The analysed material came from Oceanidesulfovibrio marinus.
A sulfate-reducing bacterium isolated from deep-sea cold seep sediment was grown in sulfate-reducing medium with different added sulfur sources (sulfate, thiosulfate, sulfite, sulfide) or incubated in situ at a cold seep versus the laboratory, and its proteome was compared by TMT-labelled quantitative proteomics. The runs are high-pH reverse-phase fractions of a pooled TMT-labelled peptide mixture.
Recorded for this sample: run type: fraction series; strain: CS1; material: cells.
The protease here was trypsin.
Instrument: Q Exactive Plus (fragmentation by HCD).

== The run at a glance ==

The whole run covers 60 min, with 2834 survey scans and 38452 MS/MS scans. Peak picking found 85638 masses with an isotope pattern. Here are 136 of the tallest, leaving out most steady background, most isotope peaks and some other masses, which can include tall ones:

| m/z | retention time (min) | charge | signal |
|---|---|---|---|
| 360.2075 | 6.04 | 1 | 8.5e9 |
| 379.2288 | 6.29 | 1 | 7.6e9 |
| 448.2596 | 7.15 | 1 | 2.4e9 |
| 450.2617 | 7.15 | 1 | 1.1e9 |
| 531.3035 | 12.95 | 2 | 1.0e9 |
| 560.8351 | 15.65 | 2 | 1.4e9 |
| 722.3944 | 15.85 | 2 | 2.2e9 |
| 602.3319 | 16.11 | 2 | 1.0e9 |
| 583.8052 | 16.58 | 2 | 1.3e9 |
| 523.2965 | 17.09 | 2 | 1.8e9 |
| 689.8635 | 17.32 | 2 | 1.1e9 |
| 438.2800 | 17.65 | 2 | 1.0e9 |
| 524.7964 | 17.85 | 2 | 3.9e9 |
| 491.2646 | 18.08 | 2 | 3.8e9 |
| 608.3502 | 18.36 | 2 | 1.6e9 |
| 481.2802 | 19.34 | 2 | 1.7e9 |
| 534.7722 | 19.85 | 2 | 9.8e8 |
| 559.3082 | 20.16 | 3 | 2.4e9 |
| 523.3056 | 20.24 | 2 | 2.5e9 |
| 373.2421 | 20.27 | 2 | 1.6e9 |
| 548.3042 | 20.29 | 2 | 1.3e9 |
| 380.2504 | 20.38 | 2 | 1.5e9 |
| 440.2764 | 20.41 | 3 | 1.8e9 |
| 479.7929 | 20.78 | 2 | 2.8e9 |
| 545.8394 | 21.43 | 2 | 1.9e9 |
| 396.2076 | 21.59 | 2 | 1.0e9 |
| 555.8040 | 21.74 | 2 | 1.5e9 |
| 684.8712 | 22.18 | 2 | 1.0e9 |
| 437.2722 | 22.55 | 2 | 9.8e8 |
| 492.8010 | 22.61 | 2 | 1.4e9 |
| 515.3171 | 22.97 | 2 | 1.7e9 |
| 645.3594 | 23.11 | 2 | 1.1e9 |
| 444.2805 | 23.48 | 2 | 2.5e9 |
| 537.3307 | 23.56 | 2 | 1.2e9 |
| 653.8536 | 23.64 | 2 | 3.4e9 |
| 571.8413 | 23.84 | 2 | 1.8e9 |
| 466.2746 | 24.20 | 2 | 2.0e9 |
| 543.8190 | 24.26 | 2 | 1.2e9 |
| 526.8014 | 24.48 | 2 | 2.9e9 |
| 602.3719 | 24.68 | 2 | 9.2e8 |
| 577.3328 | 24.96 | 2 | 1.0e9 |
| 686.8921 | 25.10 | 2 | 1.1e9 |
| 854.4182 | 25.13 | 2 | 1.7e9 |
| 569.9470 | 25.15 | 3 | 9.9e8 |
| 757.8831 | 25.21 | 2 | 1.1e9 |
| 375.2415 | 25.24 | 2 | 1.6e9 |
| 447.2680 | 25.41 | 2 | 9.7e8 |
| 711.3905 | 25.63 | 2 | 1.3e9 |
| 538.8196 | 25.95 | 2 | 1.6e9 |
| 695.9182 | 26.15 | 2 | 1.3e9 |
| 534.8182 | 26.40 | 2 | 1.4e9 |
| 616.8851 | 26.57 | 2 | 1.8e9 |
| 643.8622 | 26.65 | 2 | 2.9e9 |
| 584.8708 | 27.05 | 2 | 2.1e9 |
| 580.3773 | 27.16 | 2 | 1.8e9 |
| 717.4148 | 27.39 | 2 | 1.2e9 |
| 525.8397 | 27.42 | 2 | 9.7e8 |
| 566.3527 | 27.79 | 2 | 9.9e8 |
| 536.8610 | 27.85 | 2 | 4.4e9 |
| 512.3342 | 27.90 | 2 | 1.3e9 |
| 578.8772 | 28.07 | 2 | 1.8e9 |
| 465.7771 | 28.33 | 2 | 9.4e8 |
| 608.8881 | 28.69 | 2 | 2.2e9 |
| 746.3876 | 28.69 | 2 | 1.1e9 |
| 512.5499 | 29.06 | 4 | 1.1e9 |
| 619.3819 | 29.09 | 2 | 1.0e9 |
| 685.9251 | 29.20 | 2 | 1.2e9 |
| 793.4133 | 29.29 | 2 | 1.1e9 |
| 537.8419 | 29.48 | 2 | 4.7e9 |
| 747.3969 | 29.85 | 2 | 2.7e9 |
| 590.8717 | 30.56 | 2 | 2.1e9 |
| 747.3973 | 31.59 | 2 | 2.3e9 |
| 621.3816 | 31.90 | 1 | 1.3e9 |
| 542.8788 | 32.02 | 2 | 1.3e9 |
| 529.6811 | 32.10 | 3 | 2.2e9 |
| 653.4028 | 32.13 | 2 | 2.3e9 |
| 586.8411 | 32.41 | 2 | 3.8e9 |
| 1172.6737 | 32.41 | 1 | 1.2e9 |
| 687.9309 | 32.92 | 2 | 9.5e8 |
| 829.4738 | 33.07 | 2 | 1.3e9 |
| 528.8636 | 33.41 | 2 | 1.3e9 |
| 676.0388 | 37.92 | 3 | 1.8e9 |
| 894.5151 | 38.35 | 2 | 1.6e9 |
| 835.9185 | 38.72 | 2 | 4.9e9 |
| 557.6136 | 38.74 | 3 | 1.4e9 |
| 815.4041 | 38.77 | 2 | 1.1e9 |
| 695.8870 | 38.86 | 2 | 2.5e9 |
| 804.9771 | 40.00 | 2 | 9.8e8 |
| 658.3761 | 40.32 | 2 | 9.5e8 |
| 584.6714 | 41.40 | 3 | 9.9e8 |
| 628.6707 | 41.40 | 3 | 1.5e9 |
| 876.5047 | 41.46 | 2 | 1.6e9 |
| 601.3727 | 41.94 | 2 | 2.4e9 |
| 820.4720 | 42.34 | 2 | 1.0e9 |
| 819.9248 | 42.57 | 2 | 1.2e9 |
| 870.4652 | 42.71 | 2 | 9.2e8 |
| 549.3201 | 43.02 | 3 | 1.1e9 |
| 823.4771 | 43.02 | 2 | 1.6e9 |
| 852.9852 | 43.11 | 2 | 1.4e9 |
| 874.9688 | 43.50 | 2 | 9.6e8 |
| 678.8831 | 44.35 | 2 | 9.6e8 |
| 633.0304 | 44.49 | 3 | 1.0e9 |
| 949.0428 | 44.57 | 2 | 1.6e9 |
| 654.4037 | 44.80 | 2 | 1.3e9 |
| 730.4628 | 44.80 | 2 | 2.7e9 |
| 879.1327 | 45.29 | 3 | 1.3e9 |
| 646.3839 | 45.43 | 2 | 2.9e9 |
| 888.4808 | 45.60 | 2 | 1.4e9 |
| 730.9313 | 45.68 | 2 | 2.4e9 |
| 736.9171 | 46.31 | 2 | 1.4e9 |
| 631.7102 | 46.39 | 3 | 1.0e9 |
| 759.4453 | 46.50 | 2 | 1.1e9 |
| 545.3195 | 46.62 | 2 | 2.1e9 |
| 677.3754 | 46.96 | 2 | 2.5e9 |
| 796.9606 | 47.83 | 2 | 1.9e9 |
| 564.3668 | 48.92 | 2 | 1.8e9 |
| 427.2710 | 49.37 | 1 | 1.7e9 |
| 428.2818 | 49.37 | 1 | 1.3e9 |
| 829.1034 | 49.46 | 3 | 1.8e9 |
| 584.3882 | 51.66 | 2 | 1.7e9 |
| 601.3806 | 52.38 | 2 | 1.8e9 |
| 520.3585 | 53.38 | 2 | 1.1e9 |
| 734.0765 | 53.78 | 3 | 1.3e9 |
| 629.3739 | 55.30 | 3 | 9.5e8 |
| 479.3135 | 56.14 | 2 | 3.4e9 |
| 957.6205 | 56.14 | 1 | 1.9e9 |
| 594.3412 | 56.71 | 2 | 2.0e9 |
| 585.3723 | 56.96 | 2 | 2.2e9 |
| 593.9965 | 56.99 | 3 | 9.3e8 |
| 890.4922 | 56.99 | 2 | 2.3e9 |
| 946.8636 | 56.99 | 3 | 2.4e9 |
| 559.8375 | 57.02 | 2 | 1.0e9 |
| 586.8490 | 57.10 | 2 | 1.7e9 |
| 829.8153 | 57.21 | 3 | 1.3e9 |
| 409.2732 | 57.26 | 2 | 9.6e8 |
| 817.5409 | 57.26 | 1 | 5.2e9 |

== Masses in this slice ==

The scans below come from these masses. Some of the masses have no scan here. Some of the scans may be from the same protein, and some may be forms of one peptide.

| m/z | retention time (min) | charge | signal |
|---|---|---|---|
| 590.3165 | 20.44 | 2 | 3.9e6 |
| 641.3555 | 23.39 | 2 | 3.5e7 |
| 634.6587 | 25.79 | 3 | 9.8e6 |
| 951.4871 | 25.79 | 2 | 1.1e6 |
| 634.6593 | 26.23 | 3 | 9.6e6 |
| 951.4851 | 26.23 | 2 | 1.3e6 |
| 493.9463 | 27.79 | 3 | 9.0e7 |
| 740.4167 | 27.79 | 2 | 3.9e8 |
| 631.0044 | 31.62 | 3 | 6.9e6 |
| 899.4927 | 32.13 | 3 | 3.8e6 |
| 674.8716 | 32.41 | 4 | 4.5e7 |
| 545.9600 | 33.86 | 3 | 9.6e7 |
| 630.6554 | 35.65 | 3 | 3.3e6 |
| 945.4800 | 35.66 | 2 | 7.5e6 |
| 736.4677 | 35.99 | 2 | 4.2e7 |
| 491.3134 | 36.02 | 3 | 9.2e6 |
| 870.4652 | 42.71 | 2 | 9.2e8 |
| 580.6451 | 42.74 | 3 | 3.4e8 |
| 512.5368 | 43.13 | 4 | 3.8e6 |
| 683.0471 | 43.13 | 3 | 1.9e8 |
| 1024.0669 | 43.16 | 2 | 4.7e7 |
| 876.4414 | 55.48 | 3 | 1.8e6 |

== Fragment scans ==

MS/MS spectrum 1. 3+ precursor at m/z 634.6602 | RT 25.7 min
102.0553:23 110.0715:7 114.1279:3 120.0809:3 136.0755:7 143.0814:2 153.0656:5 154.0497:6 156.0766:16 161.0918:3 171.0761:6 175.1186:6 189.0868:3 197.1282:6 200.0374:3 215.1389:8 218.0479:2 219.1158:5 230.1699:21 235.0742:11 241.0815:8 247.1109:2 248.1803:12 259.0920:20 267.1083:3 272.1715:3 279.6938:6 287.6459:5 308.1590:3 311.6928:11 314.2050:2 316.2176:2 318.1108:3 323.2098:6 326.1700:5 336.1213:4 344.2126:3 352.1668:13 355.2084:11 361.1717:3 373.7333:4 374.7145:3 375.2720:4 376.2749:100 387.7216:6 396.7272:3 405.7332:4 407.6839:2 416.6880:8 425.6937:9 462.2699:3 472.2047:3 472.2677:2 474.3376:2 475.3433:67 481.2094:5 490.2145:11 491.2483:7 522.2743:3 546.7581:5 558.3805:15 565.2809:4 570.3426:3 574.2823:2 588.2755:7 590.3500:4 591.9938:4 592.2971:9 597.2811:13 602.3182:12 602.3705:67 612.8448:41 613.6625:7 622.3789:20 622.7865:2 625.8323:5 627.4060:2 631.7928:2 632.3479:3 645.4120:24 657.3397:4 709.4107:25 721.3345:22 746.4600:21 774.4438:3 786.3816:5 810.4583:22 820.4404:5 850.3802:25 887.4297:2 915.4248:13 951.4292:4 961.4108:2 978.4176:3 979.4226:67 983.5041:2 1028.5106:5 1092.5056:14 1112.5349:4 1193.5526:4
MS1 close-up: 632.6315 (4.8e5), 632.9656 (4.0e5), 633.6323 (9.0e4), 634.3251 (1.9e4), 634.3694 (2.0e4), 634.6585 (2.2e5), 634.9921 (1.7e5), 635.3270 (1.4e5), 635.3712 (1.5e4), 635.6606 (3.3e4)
Hits:
* (tmt)-NM(ox)TEEEITSM(ox)VK(tmt)	high
Assigned peaks:
102.06 immonium E
161.09 TS-CO internal
171.08 TS-H2O internal
189.09 TS internal
197.13 IT-H2O internal
215.14 IT internal
219.12 M(ox)V-CO internal
230.17 cleaved tag
235.07 SM(ox) internal
241.08 EE-H2O internal
247.11 M(ox)V internal
259.09 EE internal
279.69 y3-CH4SO++
311.69 y3++
316.22 a1
318.11 TSM(ox)-H2O internal
323.21 y4-CH4SO++
336.12 TSM(ox) internal
344.21 b1
355.21 y4++
373.73 y5-CH4SO++
376.27 y1
396.73 y5-H2O++
405.73 y5++
462.27 y6++
475.34 y2
491.25 b2
558.38 y3-CH4SO
574.28 b3-H2O
592.30 b3
622.38 y3
645.41 y4-CH4SO
657.34 b4-CH4SO
709.41 y4
721.33 b4
746.46 y5-CH4SO
786.38 b5-CH4SO
810.46 y5
850.38 b5
915.42 b6-CH4SO
951.43 a6
961.41 b6-H2O
979.42 b6
1028.51 b7-CH4SO
1092.51 b7
1193.55 b8

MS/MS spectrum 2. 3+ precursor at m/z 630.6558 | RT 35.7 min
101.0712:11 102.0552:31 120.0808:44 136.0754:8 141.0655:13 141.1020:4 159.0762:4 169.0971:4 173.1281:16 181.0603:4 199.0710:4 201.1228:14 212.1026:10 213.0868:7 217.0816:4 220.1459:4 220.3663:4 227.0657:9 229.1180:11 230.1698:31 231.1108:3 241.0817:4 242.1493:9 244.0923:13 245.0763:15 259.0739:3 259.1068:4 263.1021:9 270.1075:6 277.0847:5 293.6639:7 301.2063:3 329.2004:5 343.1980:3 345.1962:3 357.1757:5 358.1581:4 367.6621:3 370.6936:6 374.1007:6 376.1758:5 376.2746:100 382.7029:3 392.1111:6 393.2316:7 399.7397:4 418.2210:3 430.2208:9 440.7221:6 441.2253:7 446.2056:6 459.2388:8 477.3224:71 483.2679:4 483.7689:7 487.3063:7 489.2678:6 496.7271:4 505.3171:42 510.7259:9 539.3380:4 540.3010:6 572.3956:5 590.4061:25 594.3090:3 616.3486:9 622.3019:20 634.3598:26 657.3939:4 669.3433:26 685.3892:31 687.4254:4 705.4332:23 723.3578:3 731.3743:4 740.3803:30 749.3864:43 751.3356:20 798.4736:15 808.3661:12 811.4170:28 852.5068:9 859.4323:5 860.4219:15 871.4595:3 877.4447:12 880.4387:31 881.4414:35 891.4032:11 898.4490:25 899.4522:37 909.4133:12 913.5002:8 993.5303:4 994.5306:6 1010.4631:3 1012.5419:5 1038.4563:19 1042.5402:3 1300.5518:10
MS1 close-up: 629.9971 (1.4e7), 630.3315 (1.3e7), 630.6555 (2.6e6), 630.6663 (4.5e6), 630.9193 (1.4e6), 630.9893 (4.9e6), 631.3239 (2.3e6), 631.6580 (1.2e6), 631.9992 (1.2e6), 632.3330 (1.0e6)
Hits:
* (tmt)-DNYEGTEFDLTK(tmt)	high
Assigned peaks:
102.06 immonium E
120.08 immonium F
136.08 immonium Y
230.17 cleaved tag
345.20 b1
376.27 y1
441.23 b2-H2O
459.24 b2
477.32 y2
572.40 y3-H2O
590.41 y3
594.31 a3
622.30 b3
687.43 y4-H2O
705.43 y4
808.37 b5
852.51 y5
891.40 b6-H2O
909.41 b6
1010.46 a7
1038.46 b7
1300.55 b9
Probably mixed in: (tmt)-YFEAASLQDEEK(tmt), charge 3, m/z 630.00; its peaks: y2 505.32, b2 540.30, y3 634.36, b3 669.34, b4 740.38, y4 749.39, b5 811.42, y5 877.44, b6 898.45

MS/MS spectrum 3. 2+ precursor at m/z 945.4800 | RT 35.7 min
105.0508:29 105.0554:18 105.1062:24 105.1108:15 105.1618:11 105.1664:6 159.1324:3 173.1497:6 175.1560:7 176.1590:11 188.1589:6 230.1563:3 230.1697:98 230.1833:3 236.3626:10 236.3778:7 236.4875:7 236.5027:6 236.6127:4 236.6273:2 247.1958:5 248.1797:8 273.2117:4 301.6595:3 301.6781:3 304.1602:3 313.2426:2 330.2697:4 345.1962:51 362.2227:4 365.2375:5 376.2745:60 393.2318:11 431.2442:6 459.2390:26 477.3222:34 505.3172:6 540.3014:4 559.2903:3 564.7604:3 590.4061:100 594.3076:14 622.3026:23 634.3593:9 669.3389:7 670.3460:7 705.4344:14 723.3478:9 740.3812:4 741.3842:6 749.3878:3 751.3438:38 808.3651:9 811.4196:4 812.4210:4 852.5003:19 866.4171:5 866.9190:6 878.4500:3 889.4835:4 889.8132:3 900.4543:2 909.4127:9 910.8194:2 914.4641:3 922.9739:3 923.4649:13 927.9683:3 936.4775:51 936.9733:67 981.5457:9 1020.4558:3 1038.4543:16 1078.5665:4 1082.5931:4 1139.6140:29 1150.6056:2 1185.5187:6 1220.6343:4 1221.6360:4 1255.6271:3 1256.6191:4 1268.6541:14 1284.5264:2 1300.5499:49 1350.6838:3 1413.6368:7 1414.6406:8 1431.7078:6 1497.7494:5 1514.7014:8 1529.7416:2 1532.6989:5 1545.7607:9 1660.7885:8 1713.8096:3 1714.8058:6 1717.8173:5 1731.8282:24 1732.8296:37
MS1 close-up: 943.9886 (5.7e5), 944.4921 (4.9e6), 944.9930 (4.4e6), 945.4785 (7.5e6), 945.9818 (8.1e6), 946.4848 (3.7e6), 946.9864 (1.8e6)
The same neutral mass as scan 2, at another charge and at about the same time. The peaks in common include scan 2's b6, b7, b9, y1, y2, y3, y4 and y5.
Hits:
* (tmt)-DNYEGTEFDLTK(tmt)	high
Assigned peaks:
230.17 cleaved tag
345.20 b1
376.27 y1
431.24 a2
459.24 b2
477.32 y2
590.41 y3
594.31 a3
622.30 b3
705.43 y4
723.35 a4
751.34 b4
808.37 b5
852.50 y5
909.41 b6
936.48 p-H2O++
936.97 p-NH3++
981.55 y6
1038.45 b7
1082.59 y7
1139.61 y8
1185.52 b8
1268.65 y9
1300.55 b9
1413.64 b10
1414.64 b10 isotope
1431.71 y10
1545.76 y11
Probably mixed in: (tmt)-YFEAASLQDEEK(tmt), charge 2, m/z 944.49; its peaks: y2 505.32, b2 540.30, y3 634.36, b3 669.34, b4 740.38, y4 749.39, b5 811.42

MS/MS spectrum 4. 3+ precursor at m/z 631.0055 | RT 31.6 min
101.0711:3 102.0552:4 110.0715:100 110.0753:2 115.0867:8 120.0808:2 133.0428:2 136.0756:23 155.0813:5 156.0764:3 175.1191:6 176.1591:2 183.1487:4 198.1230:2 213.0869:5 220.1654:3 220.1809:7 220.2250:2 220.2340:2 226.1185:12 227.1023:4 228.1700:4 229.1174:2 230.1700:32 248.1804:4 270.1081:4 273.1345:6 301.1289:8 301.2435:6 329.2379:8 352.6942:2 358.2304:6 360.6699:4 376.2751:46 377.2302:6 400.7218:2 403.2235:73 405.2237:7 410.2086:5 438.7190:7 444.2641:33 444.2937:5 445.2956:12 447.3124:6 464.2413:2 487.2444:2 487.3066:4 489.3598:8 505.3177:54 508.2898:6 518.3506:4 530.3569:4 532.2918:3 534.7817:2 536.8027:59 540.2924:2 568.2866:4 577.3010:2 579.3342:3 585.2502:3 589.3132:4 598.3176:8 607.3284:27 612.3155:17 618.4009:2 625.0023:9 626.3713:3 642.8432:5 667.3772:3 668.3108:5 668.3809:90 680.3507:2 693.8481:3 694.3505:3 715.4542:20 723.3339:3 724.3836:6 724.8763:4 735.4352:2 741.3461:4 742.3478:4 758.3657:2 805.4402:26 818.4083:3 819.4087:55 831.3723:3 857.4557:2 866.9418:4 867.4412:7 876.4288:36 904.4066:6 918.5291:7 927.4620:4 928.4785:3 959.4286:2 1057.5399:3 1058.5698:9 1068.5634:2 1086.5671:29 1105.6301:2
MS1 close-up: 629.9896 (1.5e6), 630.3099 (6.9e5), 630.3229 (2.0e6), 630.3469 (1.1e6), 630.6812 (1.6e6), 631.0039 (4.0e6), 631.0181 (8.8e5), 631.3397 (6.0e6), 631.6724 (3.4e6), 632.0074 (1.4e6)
Hits:
* (tmt)-VDYPDGPLHYEK(tmt)	high
Assigned peaks:
102.06 immonium E
110.07 immonium H
136.08 immonium Y
155.08 GP internal
213.09 PD internal
230.17 cleaved tag
270.11 PDG internal
273.13 HY-CO internal
301.13 HY internal
301.24 a1
329.24 b1
376.28 y1
403.22 y4++
405.22 GPLH internal
444.26 b2
487.31 y2-H2O
505.32 y2
508.29 y6++
536.80 y7++
579.33 a3
589.31 b3-H2O
607.33 b3
612.32 b9++
625.00 p-H2O+++
642.84 y9++
668.38 y3
693.85 b10++
694.35 b10++ isotope
758.37 b11++
805.44 y4
819.41 b5
876.43 b6
918.53 y5
1058.57 a8
1068.56 b8-H2O
1086.57 b8

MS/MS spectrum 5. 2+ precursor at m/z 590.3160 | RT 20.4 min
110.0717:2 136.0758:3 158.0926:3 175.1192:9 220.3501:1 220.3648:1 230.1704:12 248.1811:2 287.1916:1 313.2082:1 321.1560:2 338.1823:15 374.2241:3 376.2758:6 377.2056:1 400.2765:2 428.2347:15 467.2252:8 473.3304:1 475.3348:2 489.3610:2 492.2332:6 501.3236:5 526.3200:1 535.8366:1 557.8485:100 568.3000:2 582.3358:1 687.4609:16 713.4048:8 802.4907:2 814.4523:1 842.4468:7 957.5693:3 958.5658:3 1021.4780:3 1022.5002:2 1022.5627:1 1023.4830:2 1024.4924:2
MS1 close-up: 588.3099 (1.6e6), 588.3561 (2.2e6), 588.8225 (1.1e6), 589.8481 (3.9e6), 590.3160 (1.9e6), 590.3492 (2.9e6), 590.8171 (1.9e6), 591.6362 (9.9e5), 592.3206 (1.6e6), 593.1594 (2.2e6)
Hits:
* (tmt)-GLTPDEYR	high
Assigned peaks:
136.08 immonium Y
158.09 y1-NH3
175.12 y1
230.17 cleaved tag
287.19 b1
321.16 y2-NH3
338.18 y2
400.28 b2
467.23 y3
473.33 a3
501.32 b3
713.40 b5
814.45 a6
842.45 b6

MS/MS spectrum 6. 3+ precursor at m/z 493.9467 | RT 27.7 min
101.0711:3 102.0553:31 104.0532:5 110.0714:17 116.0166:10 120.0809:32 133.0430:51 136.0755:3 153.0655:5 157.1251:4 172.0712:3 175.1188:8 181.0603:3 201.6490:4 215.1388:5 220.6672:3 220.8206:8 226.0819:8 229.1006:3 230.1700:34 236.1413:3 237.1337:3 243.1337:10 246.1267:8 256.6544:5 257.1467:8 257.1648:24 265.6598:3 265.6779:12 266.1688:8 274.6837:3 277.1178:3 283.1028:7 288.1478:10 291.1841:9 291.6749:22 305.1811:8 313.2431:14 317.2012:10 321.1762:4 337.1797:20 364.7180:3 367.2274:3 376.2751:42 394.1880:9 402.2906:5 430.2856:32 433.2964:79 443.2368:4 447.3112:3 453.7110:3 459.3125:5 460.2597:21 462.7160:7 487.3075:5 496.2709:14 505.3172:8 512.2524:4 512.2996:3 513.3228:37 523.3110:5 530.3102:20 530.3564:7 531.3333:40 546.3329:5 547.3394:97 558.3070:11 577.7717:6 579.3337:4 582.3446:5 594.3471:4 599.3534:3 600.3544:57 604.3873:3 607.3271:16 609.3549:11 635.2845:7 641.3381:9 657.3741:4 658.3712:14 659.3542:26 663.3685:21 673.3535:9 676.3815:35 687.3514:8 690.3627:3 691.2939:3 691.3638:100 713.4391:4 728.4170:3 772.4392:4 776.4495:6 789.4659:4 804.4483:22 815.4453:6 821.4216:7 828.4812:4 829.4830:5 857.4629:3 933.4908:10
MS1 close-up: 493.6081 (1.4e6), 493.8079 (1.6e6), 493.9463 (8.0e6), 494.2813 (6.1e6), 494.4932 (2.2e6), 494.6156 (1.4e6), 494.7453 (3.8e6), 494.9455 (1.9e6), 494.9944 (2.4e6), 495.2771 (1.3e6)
Hits:
* (tmt)-SITC(cam)LENGK(tmt)	high
Assigned peaks:
102.06 immonium E
133.04 immonium C(cam)
172.07 NG internal
215.14 IT internal
230.17 cleaved tag
243.13 LE internal
265.66 y3-NH3++
317.20 b1
376.28 y1
402.29 a2
430.29 b2
433.30 y2
513.32 b3-H2O
530.31 y3-NH3
531.33 b3
547.34 y3
658.37 y4-H2O
659.35 y4-NH3
663.37 a4
673.35 b4-H2O
676.38 y4
691.36 b4
772.44 y5-NH3
776.45 a5
789.47 y5
804.45 b5
933.49 b6

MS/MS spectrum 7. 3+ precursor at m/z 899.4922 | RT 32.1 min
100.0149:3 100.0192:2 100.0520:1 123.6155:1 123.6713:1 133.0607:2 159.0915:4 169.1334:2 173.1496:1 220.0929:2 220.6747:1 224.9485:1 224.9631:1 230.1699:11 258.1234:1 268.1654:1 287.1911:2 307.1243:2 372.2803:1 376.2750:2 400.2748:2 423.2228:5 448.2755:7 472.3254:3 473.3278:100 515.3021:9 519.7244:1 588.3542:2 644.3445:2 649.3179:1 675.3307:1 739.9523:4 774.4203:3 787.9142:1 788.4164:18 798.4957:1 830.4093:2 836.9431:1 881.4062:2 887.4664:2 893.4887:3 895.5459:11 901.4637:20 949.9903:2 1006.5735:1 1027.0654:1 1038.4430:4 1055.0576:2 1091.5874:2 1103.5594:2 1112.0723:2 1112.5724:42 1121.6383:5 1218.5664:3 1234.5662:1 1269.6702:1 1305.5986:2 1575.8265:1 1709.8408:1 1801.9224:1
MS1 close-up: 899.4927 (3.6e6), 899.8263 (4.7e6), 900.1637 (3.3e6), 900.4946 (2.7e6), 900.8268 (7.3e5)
Hits:
* (tmt)-GIDEGESATEK(tmt)PEPPIDPK(tmt)	high
Assigned peaks:
230.17 cleaved tag
287.19 b1
372.28 a2
376.28 y1
400.27 b2
423.22 PPID internal
448.28 y6++
473.33 y2
515.30 b3
588.35 y3
644.34 b4
649.32 PEPPID internal
739.95 y9++
788.42 b11++
798.50 y5
830.41 b6
836.94 b12++
893.49 p-H2O+++
895.55 y6
901.46 b13++
949.99 b14++
1006.57 y7-H2O
1027.07 y15++
1055.06 b16++
1091.59 y16++
1103.56 b17-H2O++
1112.57 b17++
1121.64 y8
1218.57 b10
1575.83 b11
1801.92 b13

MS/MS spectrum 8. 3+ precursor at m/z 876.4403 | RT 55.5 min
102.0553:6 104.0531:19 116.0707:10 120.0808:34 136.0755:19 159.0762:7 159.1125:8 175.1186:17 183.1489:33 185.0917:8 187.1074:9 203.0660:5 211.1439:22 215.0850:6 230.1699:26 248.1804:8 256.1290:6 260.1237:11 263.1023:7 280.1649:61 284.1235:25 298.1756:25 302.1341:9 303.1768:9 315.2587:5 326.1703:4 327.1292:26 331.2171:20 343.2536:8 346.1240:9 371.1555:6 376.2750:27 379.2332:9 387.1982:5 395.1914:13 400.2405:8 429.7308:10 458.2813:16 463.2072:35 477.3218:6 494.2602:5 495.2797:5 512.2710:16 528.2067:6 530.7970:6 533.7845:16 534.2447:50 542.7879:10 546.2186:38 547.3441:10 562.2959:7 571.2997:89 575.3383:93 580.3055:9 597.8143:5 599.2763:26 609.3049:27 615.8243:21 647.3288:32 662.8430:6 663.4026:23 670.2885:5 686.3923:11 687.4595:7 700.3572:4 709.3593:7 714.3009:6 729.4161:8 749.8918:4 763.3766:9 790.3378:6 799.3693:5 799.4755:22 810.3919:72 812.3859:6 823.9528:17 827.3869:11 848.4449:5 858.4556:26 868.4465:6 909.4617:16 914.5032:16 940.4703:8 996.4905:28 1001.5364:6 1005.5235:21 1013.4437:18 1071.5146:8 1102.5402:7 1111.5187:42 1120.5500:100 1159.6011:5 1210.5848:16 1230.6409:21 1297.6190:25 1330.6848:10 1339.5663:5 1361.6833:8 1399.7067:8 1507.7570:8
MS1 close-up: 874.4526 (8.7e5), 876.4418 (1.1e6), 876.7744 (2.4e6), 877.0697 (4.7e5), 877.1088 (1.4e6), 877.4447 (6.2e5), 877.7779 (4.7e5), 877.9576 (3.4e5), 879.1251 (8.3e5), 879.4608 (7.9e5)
Hits:
* (tmt)-TPFPGEFDPLSVDSVYIAC(cam)QR	high
Assigned peaks:
102.06 immonium E
120.08 immonium F
136.08 immonium Y
159.11 SV-CO internal
175.12 y1
183.15 PL-CO internal
187.11 SV internal
203.07 DS internal
211.14 PL internal
230.17 cleaved tag
263.10 FD internal
280.16 PLS-H2O internal
284.12 PGE internal
298.18 PLS internal
302.13 SVD internal
303.18 y2
326.17 DPL internal
331.22 b1
463.21 y3
512.27 PLSVD internal
534.24 y4
546.22 PGEFD internal
547.34 a3
575.34 b3
647.33 y5
729.42 b5
810.39 y6
858.46 b6
909.46 y7
996.49 y8
1005.52 b7
1102.54 b8-H2O
1111.52 y9
1120.55 b8
1210.58 y10
1297.62 y11
1330.68 b10
1399.71 b11-H2O
1507.76 y13

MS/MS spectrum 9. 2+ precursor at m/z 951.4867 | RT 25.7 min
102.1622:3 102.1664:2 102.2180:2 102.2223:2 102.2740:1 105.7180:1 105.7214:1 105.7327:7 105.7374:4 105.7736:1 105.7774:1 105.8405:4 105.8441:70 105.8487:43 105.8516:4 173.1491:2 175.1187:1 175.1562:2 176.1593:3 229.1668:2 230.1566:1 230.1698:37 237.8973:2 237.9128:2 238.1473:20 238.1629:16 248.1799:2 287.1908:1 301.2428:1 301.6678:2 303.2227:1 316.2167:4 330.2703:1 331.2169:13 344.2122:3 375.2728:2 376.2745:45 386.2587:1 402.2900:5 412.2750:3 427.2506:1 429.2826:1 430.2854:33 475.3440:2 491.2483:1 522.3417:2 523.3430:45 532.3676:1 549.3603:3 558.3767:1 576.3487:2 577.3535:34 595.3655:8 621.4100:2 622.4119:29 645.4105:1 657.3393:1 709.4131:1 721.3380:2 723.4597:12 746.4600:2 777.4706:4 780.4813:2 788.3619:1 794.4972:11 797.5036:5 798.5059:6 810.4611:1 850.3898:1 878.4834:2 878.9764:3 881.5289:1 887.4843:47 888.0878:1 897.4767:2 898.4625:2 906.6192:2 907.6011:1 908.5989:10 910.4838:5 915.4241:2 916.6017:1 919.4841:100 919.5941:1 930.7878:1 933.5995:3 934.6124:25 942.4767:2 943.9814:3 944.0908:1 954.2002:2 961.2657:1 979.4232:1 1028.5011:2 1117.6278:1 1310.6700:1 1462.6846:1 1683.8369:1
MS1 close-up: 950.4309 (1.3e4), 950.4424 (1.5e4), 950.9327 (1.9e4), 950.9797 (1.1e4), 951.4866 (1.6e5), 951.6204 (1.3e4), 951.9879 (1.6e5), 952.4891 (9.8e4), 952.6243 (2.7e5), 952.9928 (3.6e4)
Same neutral mass as scan 1, at another charge and at about the same time. Shared peaks include that scan's b1, b2, b4, b6, y1, y2, y4 and y5.
Hits:
* (tmt)-NM(ox)TEEEITSM(ox)VK(tmt)	fairly high
Assigned peaks:
230.17 cleaved tag
316.22 a1
344.21 b1
376.27 y1
427.25 b2-CH4SO
475.34 y2
491.25 b2
558.38 y3-CH4SO
645.41 y4-CH4SO
657.34 b4-CH4SO
709.41 y4
721.34 b4
746.46 y5-CH4SO
810.46 y5
915.42 b6-CH4SO
919.48 p-CH4SO++
942.48 p-H2O++
979.42 b6
1117.63 y8-CH4SO
1310.67 y9
1462.68 b11-CH4SO

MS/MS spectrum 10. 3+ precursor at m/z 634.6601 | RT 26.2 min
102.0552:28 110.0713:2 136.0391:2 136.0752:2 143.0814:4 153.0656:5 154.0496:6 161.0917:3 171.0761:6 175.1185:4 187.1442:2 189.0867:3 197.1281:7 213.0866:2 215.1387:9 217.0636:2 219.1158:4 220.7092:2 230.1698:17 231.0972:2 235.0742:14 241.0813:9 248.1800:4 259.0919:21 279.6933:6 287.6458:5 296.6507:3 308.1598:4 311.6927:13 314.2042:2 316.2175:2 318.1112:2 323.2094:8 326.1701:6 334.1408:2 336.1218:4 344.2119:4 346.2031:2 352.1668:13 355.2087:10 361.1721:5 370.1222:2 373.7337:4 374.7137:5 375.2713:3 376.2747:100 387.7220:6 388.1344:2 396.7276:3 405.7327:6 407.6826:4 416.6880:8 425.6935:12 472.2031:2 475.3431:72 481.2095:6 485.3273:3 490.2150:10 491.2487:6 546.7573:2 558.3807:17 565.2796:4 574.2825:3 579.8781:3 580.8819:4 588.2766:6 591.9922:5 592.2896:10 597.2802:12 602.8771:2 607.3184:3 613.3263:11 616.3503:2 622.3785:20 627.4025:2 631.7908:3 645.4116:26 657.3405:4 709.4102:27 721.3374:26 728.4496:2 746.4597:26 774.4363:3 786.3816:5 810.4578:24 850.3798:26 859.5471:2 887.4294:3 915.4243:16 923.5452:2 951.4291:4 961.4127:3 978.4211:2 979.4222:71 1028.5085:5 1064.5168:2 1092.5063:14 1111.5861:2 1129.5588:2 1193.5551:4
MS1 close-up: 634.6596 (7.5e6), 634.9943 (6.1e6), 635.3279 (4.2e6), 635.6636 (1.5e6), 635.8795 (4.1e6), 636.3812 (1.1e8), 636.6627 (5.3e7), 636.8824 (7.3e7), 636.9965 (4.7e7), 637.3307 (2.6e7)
The same precursor as scan 1. Recurring here: that scan's y1, y2, y3, y3++, y4, y4++, y5 and y5++.
Hits:
* (tmt)-NM(ox)TEEEITSM(ox)VK(tmt)	high
Assigned peaks:
102.06 immonium E
161.09 TS-CO internal
171.08 TS-H2O internal
187.14 IT-CO internal
189.09 TS internal
197.13 IT-H2O internal
213.09 TE-H2O internal
215.14 IT internal
217.06 SM(ox)-H2O internal
230.17 cleaved tag
231.10 TE internal
235.07 SM(ox) internal
241.08 EE-H2O internal
259.09 EE internal
279.69 y3-CH4SO++
311.69 y3++
316.22 a1
318.11 TSM(ox)-H2O internal
323.21 y4-CH4SO++
334.14 SM(ox)V internal
336.12 TSM(ox) internal
344.21 b1
346.20 y4-H2O++
355.21 y4++
370.12 EEE-H2O internal
373.73 y5-CH4SO++
376.27 y1
388.13 EEE internal
396.73 y5-H2O++
405.73 y5++
475.34 y2
491.25 b2
558.38 y3-CH4SO
574.28 b3-H2O
592.29 b3
613.33 p-CH4SO+++
622.38 y3
645.41 y4-CH4SO
657.34 b4-CH4SO
709.41 y4
721.34 b4
746.46 y5-CH4SO
786.38 b5-CH4SO
810.46 y5
850.38 b5
859.55 y6-CH4SO
915.42 b6-CH4SO
923.55 y6
951.43 a6
961.41 b6-H2O
979.42 b6
1028.51 b7-CH4SO
1064.52 a7
1092.51 b7
1129.56 b8-CH4SO
1193.56 b8

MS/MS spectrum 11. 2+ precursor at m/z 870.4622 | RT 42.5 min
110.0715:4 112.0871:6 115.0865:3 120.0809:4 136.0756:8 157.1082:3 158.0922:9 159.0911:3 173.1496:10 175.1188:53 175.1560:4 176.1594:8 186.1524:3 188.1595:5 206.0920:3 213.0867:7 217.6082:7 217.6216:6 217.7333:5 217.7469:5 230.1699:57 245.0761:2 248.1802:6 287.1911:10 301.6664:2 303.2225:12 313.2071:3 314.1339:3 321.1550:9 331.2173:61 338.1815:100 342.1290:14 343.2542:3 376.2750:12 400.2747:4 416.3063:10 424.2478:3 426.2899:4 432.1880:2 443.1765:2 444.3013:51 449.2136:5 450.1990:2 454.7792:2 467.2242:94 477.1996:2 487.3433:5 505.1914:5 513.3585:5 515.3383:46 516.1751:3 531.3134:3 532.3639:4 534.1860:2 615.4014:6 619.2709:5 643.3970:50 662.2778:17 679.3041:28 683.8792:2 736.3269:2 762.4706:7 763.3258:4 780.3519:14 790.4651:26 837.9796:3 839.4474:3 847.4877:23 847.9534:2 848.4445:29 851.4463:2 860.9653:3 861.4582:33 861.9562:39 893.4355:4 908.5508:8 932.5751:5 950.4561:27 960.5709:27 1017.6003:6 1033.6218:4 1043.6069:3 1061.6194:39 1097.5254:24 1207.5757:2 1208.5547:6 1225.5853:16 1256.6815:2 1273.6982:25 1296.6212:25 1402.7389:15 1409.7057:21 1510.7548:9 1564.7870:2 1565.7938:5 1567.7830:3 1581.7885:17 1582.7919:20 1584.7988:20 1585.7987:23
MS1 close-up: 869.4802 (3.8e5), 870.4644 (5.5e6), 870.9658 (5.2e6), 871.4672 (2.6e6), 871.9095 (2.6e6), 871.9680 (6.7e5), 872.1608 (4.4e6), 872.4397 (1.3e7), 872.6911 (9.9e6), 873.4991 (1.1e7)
Against scan 5, the neutral mass is about 560.29 Da heavier. Shared peaks include scan 5's y1, y2 and y3. Shifted by that mass: scan 5's b1 to 847.49 (b6 here), b2 to 960.57 (b7 here), b3 to 1061.62 (b8 here), b5 to 1273.70 (b10 here), b6 to 1402.74 (b11 here).
Hits:
* (tmt)-TLAQFGLTPDEYR	high
Assigned peaks:
112.09 immonium R-NH3
120.08 immonium F
136.08 immonium Y
157.11 y1-H2O
158.09 y1-NH3
175.12 y1
213.09 PD internal
230.17 cleaved tag
245.08 DE internal
303.22 a1
314.13 TPD internal
321.16 y2-NH3
331.22 b1
338.18 y2
342.13 PDE internal
416.31 a2
426.29 b2-H2O
443.18 TPDE internal
444.30 b2
449.21 y3-H2O
450.20 y3-NH3
467.22 y3
487.34 a3
505.19 PDEY internal
515.34 b3
615.40 a4
643.40 b4
662.28 y5-NH3
679.30 y5
762.47 a5
763.33 y6-NH3
780.35 y6
790.47 b5
847.49 b6
861.46 p-H2O++
861.96 p-NH3++
893.44 y7
932.58 a7
950.46 y8
960.57 b7
1033.62 a8
1043.61 b8-H2O
1061.62 b8
1097.53 y9
1207.58 y10-H2O
1208.55 y10-NH3
1225.59 y10
1256.68 b10-NH3
1273.70 b10
1296.62 y11
1402.74 b11
1409.71 y12
1565.79 b12

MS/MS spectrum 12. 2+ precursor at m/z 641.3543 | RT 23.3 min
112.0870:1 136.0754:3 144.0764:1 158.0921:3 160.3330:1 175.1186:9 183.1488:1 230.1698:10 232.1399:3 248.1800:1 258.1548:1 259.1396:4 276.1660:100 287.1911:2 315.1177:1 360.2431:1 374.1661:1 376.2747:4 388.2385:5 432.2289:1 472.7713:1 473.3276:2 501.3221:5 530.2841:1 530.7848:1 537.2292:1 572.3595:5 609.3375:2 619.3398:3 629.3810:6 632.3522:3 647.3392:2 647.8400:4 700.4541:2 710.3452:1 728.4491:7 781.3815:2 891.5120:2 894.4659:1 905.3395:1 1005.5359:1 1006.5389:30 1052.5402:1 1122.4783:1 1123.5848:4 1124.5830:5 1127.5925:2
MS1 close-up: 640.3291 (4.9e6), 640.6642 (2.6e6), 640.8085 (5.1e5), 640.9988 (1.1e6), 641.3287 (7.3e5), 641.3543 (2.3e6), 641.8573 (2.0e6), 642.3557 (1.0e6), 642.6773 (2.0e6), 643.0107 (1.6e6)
Hits:
* (tmt)-GTIAGVYDTR	high
Assigned peaks:
112.09 immonium R-NH3
136.08 immonium Y
158.09 y1-NH3
175.12 y1
230.17 cleaved tag
258.15 y2-H2O
259.14 y2-NH3
276.17 y2
287.19 b1
360.24 a2
374.17 y3-NH3
388.24 b2
473.33 a3
501.32 b3
537.23 y4-NH3
572.36 b4
629.38 b5
632.35 p-H2O++
700.45 a6
710.35 y6
728.45 b6
781.38 y7
891.51 b7
894.47 y8
1006.54 b8

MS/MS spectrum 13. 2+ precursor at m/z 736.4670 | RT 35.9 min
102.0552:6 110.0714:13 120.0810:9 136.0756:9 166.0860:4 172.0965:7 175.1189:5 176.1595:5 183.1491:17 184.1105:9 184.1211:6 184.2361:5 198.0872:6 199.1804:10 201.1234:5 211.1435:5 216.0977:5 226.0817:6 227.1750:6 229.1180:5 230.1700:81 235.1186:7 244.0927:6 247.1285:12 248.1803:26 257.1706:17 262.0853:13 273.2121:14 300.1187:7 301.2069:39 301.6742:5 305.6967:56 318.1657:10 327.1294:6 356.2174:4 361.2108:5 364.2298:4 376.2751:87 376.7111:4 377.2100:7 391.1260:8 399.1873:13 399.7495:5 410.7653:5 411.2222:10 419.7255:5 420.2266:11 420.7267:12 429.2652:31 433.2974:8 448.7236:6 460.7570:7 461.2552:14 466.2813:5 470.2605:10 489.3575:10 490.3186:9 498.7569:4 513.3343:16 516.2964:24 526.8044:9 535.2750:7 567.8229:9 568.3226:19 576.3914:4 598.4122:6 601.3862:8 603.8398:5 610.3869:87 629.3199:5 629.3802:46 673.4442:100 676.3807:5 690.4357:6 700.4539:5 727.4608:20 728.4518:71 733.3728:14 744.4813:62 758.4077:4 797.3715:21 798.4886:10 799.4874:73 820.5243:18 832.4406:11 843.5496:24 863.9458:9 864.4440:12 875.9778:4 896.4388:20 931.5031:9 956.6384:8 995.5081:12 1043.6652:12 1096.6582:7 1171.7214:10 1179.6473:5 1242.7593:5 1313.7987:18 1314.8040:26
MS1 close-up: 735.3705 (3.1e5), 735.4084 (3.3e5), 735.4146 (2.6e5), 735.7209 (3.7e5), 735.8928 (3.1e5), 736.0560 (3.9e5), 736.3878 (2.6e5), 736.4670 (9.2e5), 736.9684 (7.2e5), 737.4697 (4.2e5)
Hits:
* (tmt)-AQSLVAPSLK(tmt)	high
Assigned peaks:
198.09 QS-H2O internal
201.12 SL internal
216.10 QS internal
230.17 cleaved tag
273.21 a1
301.21 b1
364.23 y5-NH3++
376.28 y1
429.27 b2
489.36 y2
513.33 y8-H2O++
516.30 b3
576.39 y3
601.39 a4
629.38 b4
673.44 y4
700.45 a5
727.46 p-H2O++
728.45 b5
744.48 y5
799.49 b6
843.55 y6
956.64 y7
1043.67 y8
1096.66 b9
1171.72 y9
Probably mixed in: (tmt)-M(ox)SAFDVVM(ox)NEPIPHK(tmt), charge 3, m/z 735.72; its peaks: b3 535.28, y3 610.39, b5 797.37, y5 820.52, b6 896.44, b7 995.51

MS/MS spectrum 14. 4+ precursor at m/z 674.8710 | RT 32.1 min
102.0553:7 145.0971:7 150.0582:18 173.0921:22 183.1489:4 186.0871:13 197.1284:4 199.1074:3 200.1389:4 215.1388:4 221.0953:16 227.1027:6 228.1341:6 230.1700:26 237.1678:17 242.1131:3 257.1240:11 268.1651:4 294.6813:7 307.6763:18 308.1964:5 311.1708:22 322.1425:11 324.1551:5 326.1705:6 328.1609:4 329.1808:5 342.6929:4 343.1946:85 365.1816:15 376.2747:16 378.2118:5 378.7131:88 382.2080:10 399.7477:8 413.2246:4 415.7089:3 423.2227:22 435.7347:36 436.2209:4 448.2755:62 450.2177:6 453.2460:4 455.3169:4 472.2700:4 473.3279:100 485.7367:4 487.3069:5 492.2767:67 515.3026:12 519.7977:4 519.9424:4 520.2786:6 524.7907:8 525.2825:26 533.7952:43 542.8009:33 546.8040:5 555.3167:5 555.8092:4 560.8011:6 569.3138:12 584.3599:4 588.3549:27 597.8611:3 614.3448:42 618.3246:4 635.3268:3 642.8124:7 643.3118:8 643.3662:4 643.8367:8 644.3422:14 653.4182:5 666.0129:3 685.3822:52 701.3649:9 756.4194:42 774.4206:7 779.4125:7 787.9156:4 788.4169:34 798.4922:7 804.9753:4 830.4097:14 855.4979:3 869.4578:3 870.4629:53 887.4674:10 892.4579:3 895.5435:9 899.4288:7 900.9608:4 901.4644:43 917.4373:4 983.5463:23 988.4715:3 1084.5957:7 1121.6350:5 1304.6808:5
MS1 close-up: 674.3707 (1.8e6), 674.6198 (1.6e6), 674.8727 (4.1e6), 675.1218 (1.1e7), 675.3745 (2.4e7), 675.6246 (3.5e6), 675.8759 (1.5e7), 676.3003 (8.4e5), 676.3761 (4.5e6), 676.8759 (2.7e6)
The same neutral mass as scan 7, in a different charge state and at about the same time. The peaks in common include scan 7's b13++, y1, y2, y3, y5, y6, y6++ and y8.
Hits:
* (tmt)-GIDEGESATEK(tmt)PEPPIDPK(tmt)	high
Assigned peaks:
102.06 immonium E
230.17 cleaved tag
237.17 y2++
294.68 y3++
308.20 PPI internal
324.16 PEP internal
326.17 PID internal
376.27 y1
399.75 y5++
423.22 PPID internal
448.28 y6++
455.32 y2-H2O
473.33 y2
487.31 a3
515.30 b3
520.28 PPIDP internal
584.36 EK(tmt)P internal
588.35 y3
644.34 b4
701.36 b5
779.41 b11-H2O++
788.42 b11++
798.49 y5
830.41 b6
892.46 b13-H2O++
895.54 y6
899.43 b7-H2O
901.46 b13++
917.44 b7
988.47 b8
1121.64 y8

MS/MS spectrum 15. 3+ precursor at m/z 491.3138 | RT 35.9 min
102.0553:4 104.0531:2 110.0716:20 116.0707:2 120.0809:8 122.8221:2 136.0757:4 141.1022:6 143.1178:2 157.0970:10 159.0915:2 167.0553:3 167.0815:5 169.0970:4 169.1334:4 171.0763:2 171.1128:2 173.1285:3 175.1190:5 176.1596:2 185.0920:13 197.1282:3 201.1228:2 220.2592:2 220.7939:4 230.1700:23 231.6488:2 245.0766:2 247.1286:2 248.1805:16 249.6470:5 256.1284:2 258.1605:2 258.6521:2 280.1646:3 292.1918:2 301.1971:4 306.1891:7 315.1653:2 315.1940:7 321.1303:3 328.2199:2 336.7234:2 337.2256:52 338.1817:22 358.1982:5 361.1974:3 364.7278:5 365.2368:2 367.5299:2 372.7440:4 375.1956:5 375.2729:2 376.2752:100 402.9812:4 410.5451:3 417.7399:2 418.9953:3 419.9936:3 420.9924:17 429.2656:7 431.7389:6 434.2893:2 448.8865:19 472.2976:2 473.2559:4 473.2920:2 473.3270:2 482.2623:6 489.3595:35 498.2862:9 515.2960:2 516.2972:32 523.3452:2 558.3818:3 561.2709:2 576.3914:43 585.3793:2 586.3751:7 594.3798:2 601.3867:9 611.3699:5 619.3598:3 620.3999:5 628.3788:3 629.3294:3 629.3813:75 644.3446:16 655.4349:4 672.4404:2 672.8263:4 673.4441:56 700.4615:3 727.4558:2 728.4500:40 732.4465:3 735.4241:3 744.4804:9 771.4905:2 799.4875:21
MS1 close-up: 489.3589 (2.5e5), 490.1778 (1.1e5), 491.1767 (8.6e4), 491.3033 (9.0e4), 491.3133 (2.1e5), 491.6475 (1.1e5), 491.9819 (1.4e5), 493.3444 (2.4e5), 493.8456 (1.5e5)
Same neutral mass as scan 13, in a different charge state and at about the same time. Shared peaks include that scan's b4, b5, b6, y1, y2, y3, y4 and y5.
Hits:
* (tmt)-AQSLVAPSLK(tmt)	high
Assigned peaks:
141.10 AP-CO internal
143.12 VA-CO internal
157.10 PS-CO internal
167.08 PS-H2O internal
169.10 AP internal
171.11 VA internal
173.13 SL-CO internal
185.09 PS internal
201.12 SL internal
230.17 cleaved tag
256.13 APS internal
328.22 y4-H2O++
337.23 y4++
372.74 y5++
376.28 y1
429.27 b2
489.36 y2
498.29 b3-H2O
516.30 b3
558.38 y3-H2O
576.39 y3
601.39 a4
611.37 b4-H2O
629.38 b4
655.43 y4-H2O
673.44 y4
727.46 y5-NH3
728.45 b5
744.48 y5
771.49 a6
799.49 b6

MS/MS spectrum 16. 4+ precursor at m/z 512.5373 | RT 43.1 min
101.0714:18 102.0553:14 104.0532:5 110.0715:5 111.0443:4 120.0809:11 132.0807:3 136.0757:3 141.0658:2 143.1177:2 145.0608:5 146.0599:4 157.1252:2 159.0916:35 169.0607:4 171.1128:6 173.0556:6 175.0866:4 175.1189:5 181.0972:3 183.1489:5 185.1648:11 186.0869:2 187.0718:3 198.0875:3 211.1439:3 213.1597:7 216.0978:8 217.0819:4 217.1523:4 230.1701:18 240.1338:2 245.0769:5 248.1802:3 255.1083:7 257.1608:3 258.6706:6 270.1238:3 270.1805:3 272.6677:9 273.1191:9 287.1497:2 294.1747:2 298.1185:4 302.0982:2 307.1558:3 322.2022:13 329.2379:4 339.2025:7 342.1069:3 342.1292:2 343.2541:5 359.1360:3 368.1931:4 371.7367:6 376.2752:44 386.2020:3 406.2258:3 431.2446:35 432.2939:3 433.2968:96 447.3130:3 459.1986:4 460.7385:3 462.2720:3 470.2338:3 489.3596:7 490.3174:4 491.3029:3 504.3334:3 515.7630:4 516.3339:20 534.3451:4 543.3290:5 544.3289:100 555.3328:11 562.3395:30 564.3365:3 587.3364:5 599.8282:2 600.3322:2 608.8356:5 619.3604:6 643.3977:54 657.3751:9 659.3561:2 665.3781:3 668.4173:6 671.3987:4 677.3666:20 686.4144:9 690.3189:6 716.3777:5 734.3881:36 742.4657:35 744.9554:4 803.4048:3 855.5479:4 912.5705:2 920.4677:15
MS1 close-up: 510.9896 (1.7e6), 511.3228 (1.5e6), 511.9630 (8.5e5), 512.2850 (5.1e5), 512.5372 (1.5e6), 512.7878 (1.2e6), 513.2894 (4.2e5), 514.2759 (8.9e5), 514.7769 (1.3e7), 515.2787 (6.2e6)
Hits:
* (tmt)-SNIVVLGSQWGDEGK(tmt)	high
Assigned peaks:
101.07 immonium Q
102.06 immonium E
143.12 LG-CO internal
145.06 GS internal
159.09 immonium W
169.06 EG-H2O internal
171.11 LG internal
173.06 GD internal
185.16 IV-CO internal
187.07 EG internal
198.09 SQ-H2O internal
213.16 IV internal
216.10 SQ internal
217.08 DE-CO internal
217.15 y2++
230.17 cleaved tag
245.08 DE internal
255.11 GSQ-H2O internal
270.18 VLG internal
272.67 y3-H2O++
273.12 GSQ internal
302.10 GDE internal
359.14 WGD internal
376.28 y1
386.20 LGSQ internal
431.24 b2
433.30 y2
459.20 GSQW internal
460.74 y6++
515.76 y7-H2O++
516.33 a3
544.33 b3
562.34 y3
643.40 b4
659.36 y4-H2O
677.37 y4
716.38 y5-H2O
734.39 y5
742.47 b5
855.55 b6
912.57 b7
920.47 y6

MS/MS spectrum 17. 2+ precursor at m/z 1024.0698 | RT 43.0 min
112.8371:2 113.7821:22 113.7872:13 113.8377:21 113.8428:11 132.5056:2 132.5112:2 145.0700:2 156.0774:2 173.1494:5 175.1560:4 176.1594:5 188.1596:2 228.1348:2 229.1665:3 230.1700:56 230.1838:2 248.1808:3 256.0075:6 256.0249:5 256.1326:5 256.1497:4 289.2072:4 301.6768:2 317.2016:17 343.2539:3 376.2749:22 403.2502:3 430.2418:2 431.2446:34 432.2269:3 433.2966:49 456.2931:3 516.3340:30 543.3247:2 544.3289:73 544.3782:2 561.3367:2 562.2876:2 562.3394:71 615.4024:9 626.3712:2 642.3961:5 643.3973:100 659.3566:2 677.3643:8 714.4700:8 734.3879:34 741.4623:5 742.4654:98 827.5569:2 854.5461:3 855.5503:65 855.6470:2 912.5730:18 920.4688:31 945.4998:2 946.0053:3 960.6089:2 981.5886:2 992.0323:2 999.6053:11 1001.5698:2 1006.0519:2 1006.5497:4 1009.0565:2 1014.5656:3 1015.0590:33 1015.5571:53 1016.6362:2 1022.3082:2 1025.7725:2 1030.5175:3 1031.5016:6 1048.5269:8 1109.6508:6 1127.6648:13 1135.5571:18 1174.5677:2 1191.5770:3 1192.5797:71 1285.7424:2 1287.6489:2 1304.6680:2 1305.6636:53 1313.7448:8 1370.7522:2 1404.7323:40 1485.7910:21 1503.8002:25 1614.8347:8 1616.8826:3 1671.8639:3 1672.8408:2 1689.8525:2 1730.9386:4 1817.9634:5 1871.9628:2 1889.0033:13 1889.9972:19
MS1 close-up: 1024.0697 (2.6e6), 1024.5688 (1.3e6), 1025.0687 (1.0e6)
Same neutral mass as scan 16, in a different charge state and at about the same time. Shared peaks include that scan's b6, b7, y1, y2, y3, y4, y5 and y6.
Hits:
* (tmt)-SNIVVLGSQWGDEGK(tmt)	high
Assigned peaks:
228.13 NI internal
230.17 cleaved tag
289.21 a1
317.20 b1
376.27 y1
403.25 a2
431.24 b2
433.30 y2
516.33 a3
544.33 b3
562.34 y3
615.40 a4
626.37 b4-NH3
643.40 b4
659.36 y4-H2O
677.36 y4
714.47 a5
734.39 y5
742.47 b5
827.56 a6
855.55 b6
912.57 b7
920.47 y6
981.59 b8-H2O
999.61 b8
1015.06 p-H2O++
1015.56 p-NH3++
1030.52 y7-H2O
1031.50 y7-NH3
1048.53 y7
1109.65 b9-H2O
1127.66 b9
1135.56 y8
1174.57 y9-H2O
1192.58 y9
1285.74 a10
1287.65 y10-H2O
1305.66 y10
1313.74 b10
1370.75 b11
1404.73 y11
1485.79 b12
1503.80 y12
1614.83 b13
1616.88 y13
1671.86 b14
1730.94 y14

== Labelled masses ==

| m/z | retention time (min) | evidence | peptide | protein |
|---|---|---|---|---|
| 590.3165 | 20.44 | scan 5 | (tmt)-GLTPDEYR | Transcriptional regulator (A0A6P1ZL39) |
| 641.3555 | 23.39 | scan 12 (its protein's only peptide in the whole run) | (tmt)-GTIAGVYDTR | mltG (rests on one peptide) |
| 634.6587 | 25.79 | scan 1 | (tmt)-NM(ox)TEEEITSM(ox)VK(tmt) | Transcriptional regulator (A0A6P1ZL39) |
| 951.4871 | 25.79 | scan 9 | (tmt)-NM(ox)TEEEITSM(ox)VK(tmt) | Transcriptional regulator (A0A6P1ZL39) |
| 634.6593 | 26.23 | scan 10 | (tmt)-NM(ox)TEEEITSM(ox)VK(tmt) | Transcriptional regulator (A0A6P1ZL39) |
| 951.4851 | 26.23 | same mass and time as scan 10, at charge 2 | (tmt)-NM(ox)TEEEITSM(ox)VK(tmt) | Transcriptional regulator (A0A6P1ZL39) |
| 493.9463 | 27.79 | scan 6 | (tmt)-SITC(cam)LENGK(tmt) | Transcriptional regulator (A0A6P1ZL39) |
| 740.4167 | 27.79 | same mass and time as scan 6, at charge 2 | (tmt)-SITC(cam)LENGK(tmt) | Transcriptional regulator (A0A6P1ZL39) |
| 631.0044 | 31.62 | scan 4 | (tmt)-VDYPDGPLHYEK(tmt) | Dipeptidase (A0ABX6NG20) |
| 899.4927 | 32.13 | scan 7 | (tmt)-GIDEGESATEK(tmt)PEPPIDPK(tmt) | Transcriptional regulator (A0A6P1ZL39) |
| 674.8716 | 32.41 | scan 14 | (tmt)-GIDEGESATEK(tmt)PEPPIDPK(tmt) | Transcriptional regulator (A0A6P1ZL39) |
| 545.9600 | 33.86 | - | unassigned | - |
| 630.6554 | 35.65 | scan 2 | (tmt)-DNYEGTEFDLTK(tmt) | Dipeptidase (A0ABX6NG20) |
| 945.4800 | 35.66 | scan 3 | (tmt)-DNYEGTEFDLTK(tmt) | Dipeptidase (A0ABX6NG20) |
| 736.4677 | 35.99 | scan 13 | (tmt)-AQSLVAPSLK(tmt) | Dipeptidase (A0ABX6NG20) |
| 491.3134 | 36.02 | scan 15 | (tmt)-AQSLVAPSLK(tmt) | Dipeptidase (A0ABX6NG20) |
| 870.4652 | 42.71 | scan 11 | (tmt)-TLAQFGLTPDEYR | Transcriptional regulator (A0A6P1ZL39) |
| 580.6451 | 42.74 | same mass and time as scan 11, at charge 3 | (tmt)-TLAQFGLTPDEYR | Transcriptional regulator (A0A6P1ZL39) |
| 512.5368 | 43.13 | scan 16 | (tmt)-SNIVVLGSQWGDEGK(tmt) | purA |
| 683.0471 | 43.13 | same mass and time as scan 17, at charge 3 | (tmt)-SNIVVLGSQWGDEGK(tmt) | purA |
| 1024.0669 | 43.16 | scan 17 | (tmt)-SNIVVLGSQWGDEGK(tmt) | purA |
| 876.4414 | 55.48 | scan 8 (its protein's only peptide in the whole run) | (tmt)-TPFPGEFDPLSVDSVYIAC(cam)QR | Alpha/beta hydrolase (A0ABX6NG33) (rests on one peptide) |

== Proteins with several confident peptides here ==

- Scans 1, 5, 6, 7, 9, 10, 11 and 14: 5 peptides of Transcriptional regulator (DQK91_08620, A0A6P1ZL39). These scans cover residues 20-31, 39-57, 64-72 and 81-93 of its 129 residues.
- Scans 2, 3, 4, 13 and 15: 3 peptides of Dipeptidase (E8L03_11775, A0ABX6NG20). These scans cover residues 313-322, 356-367 and 578-589 of its 592 residues.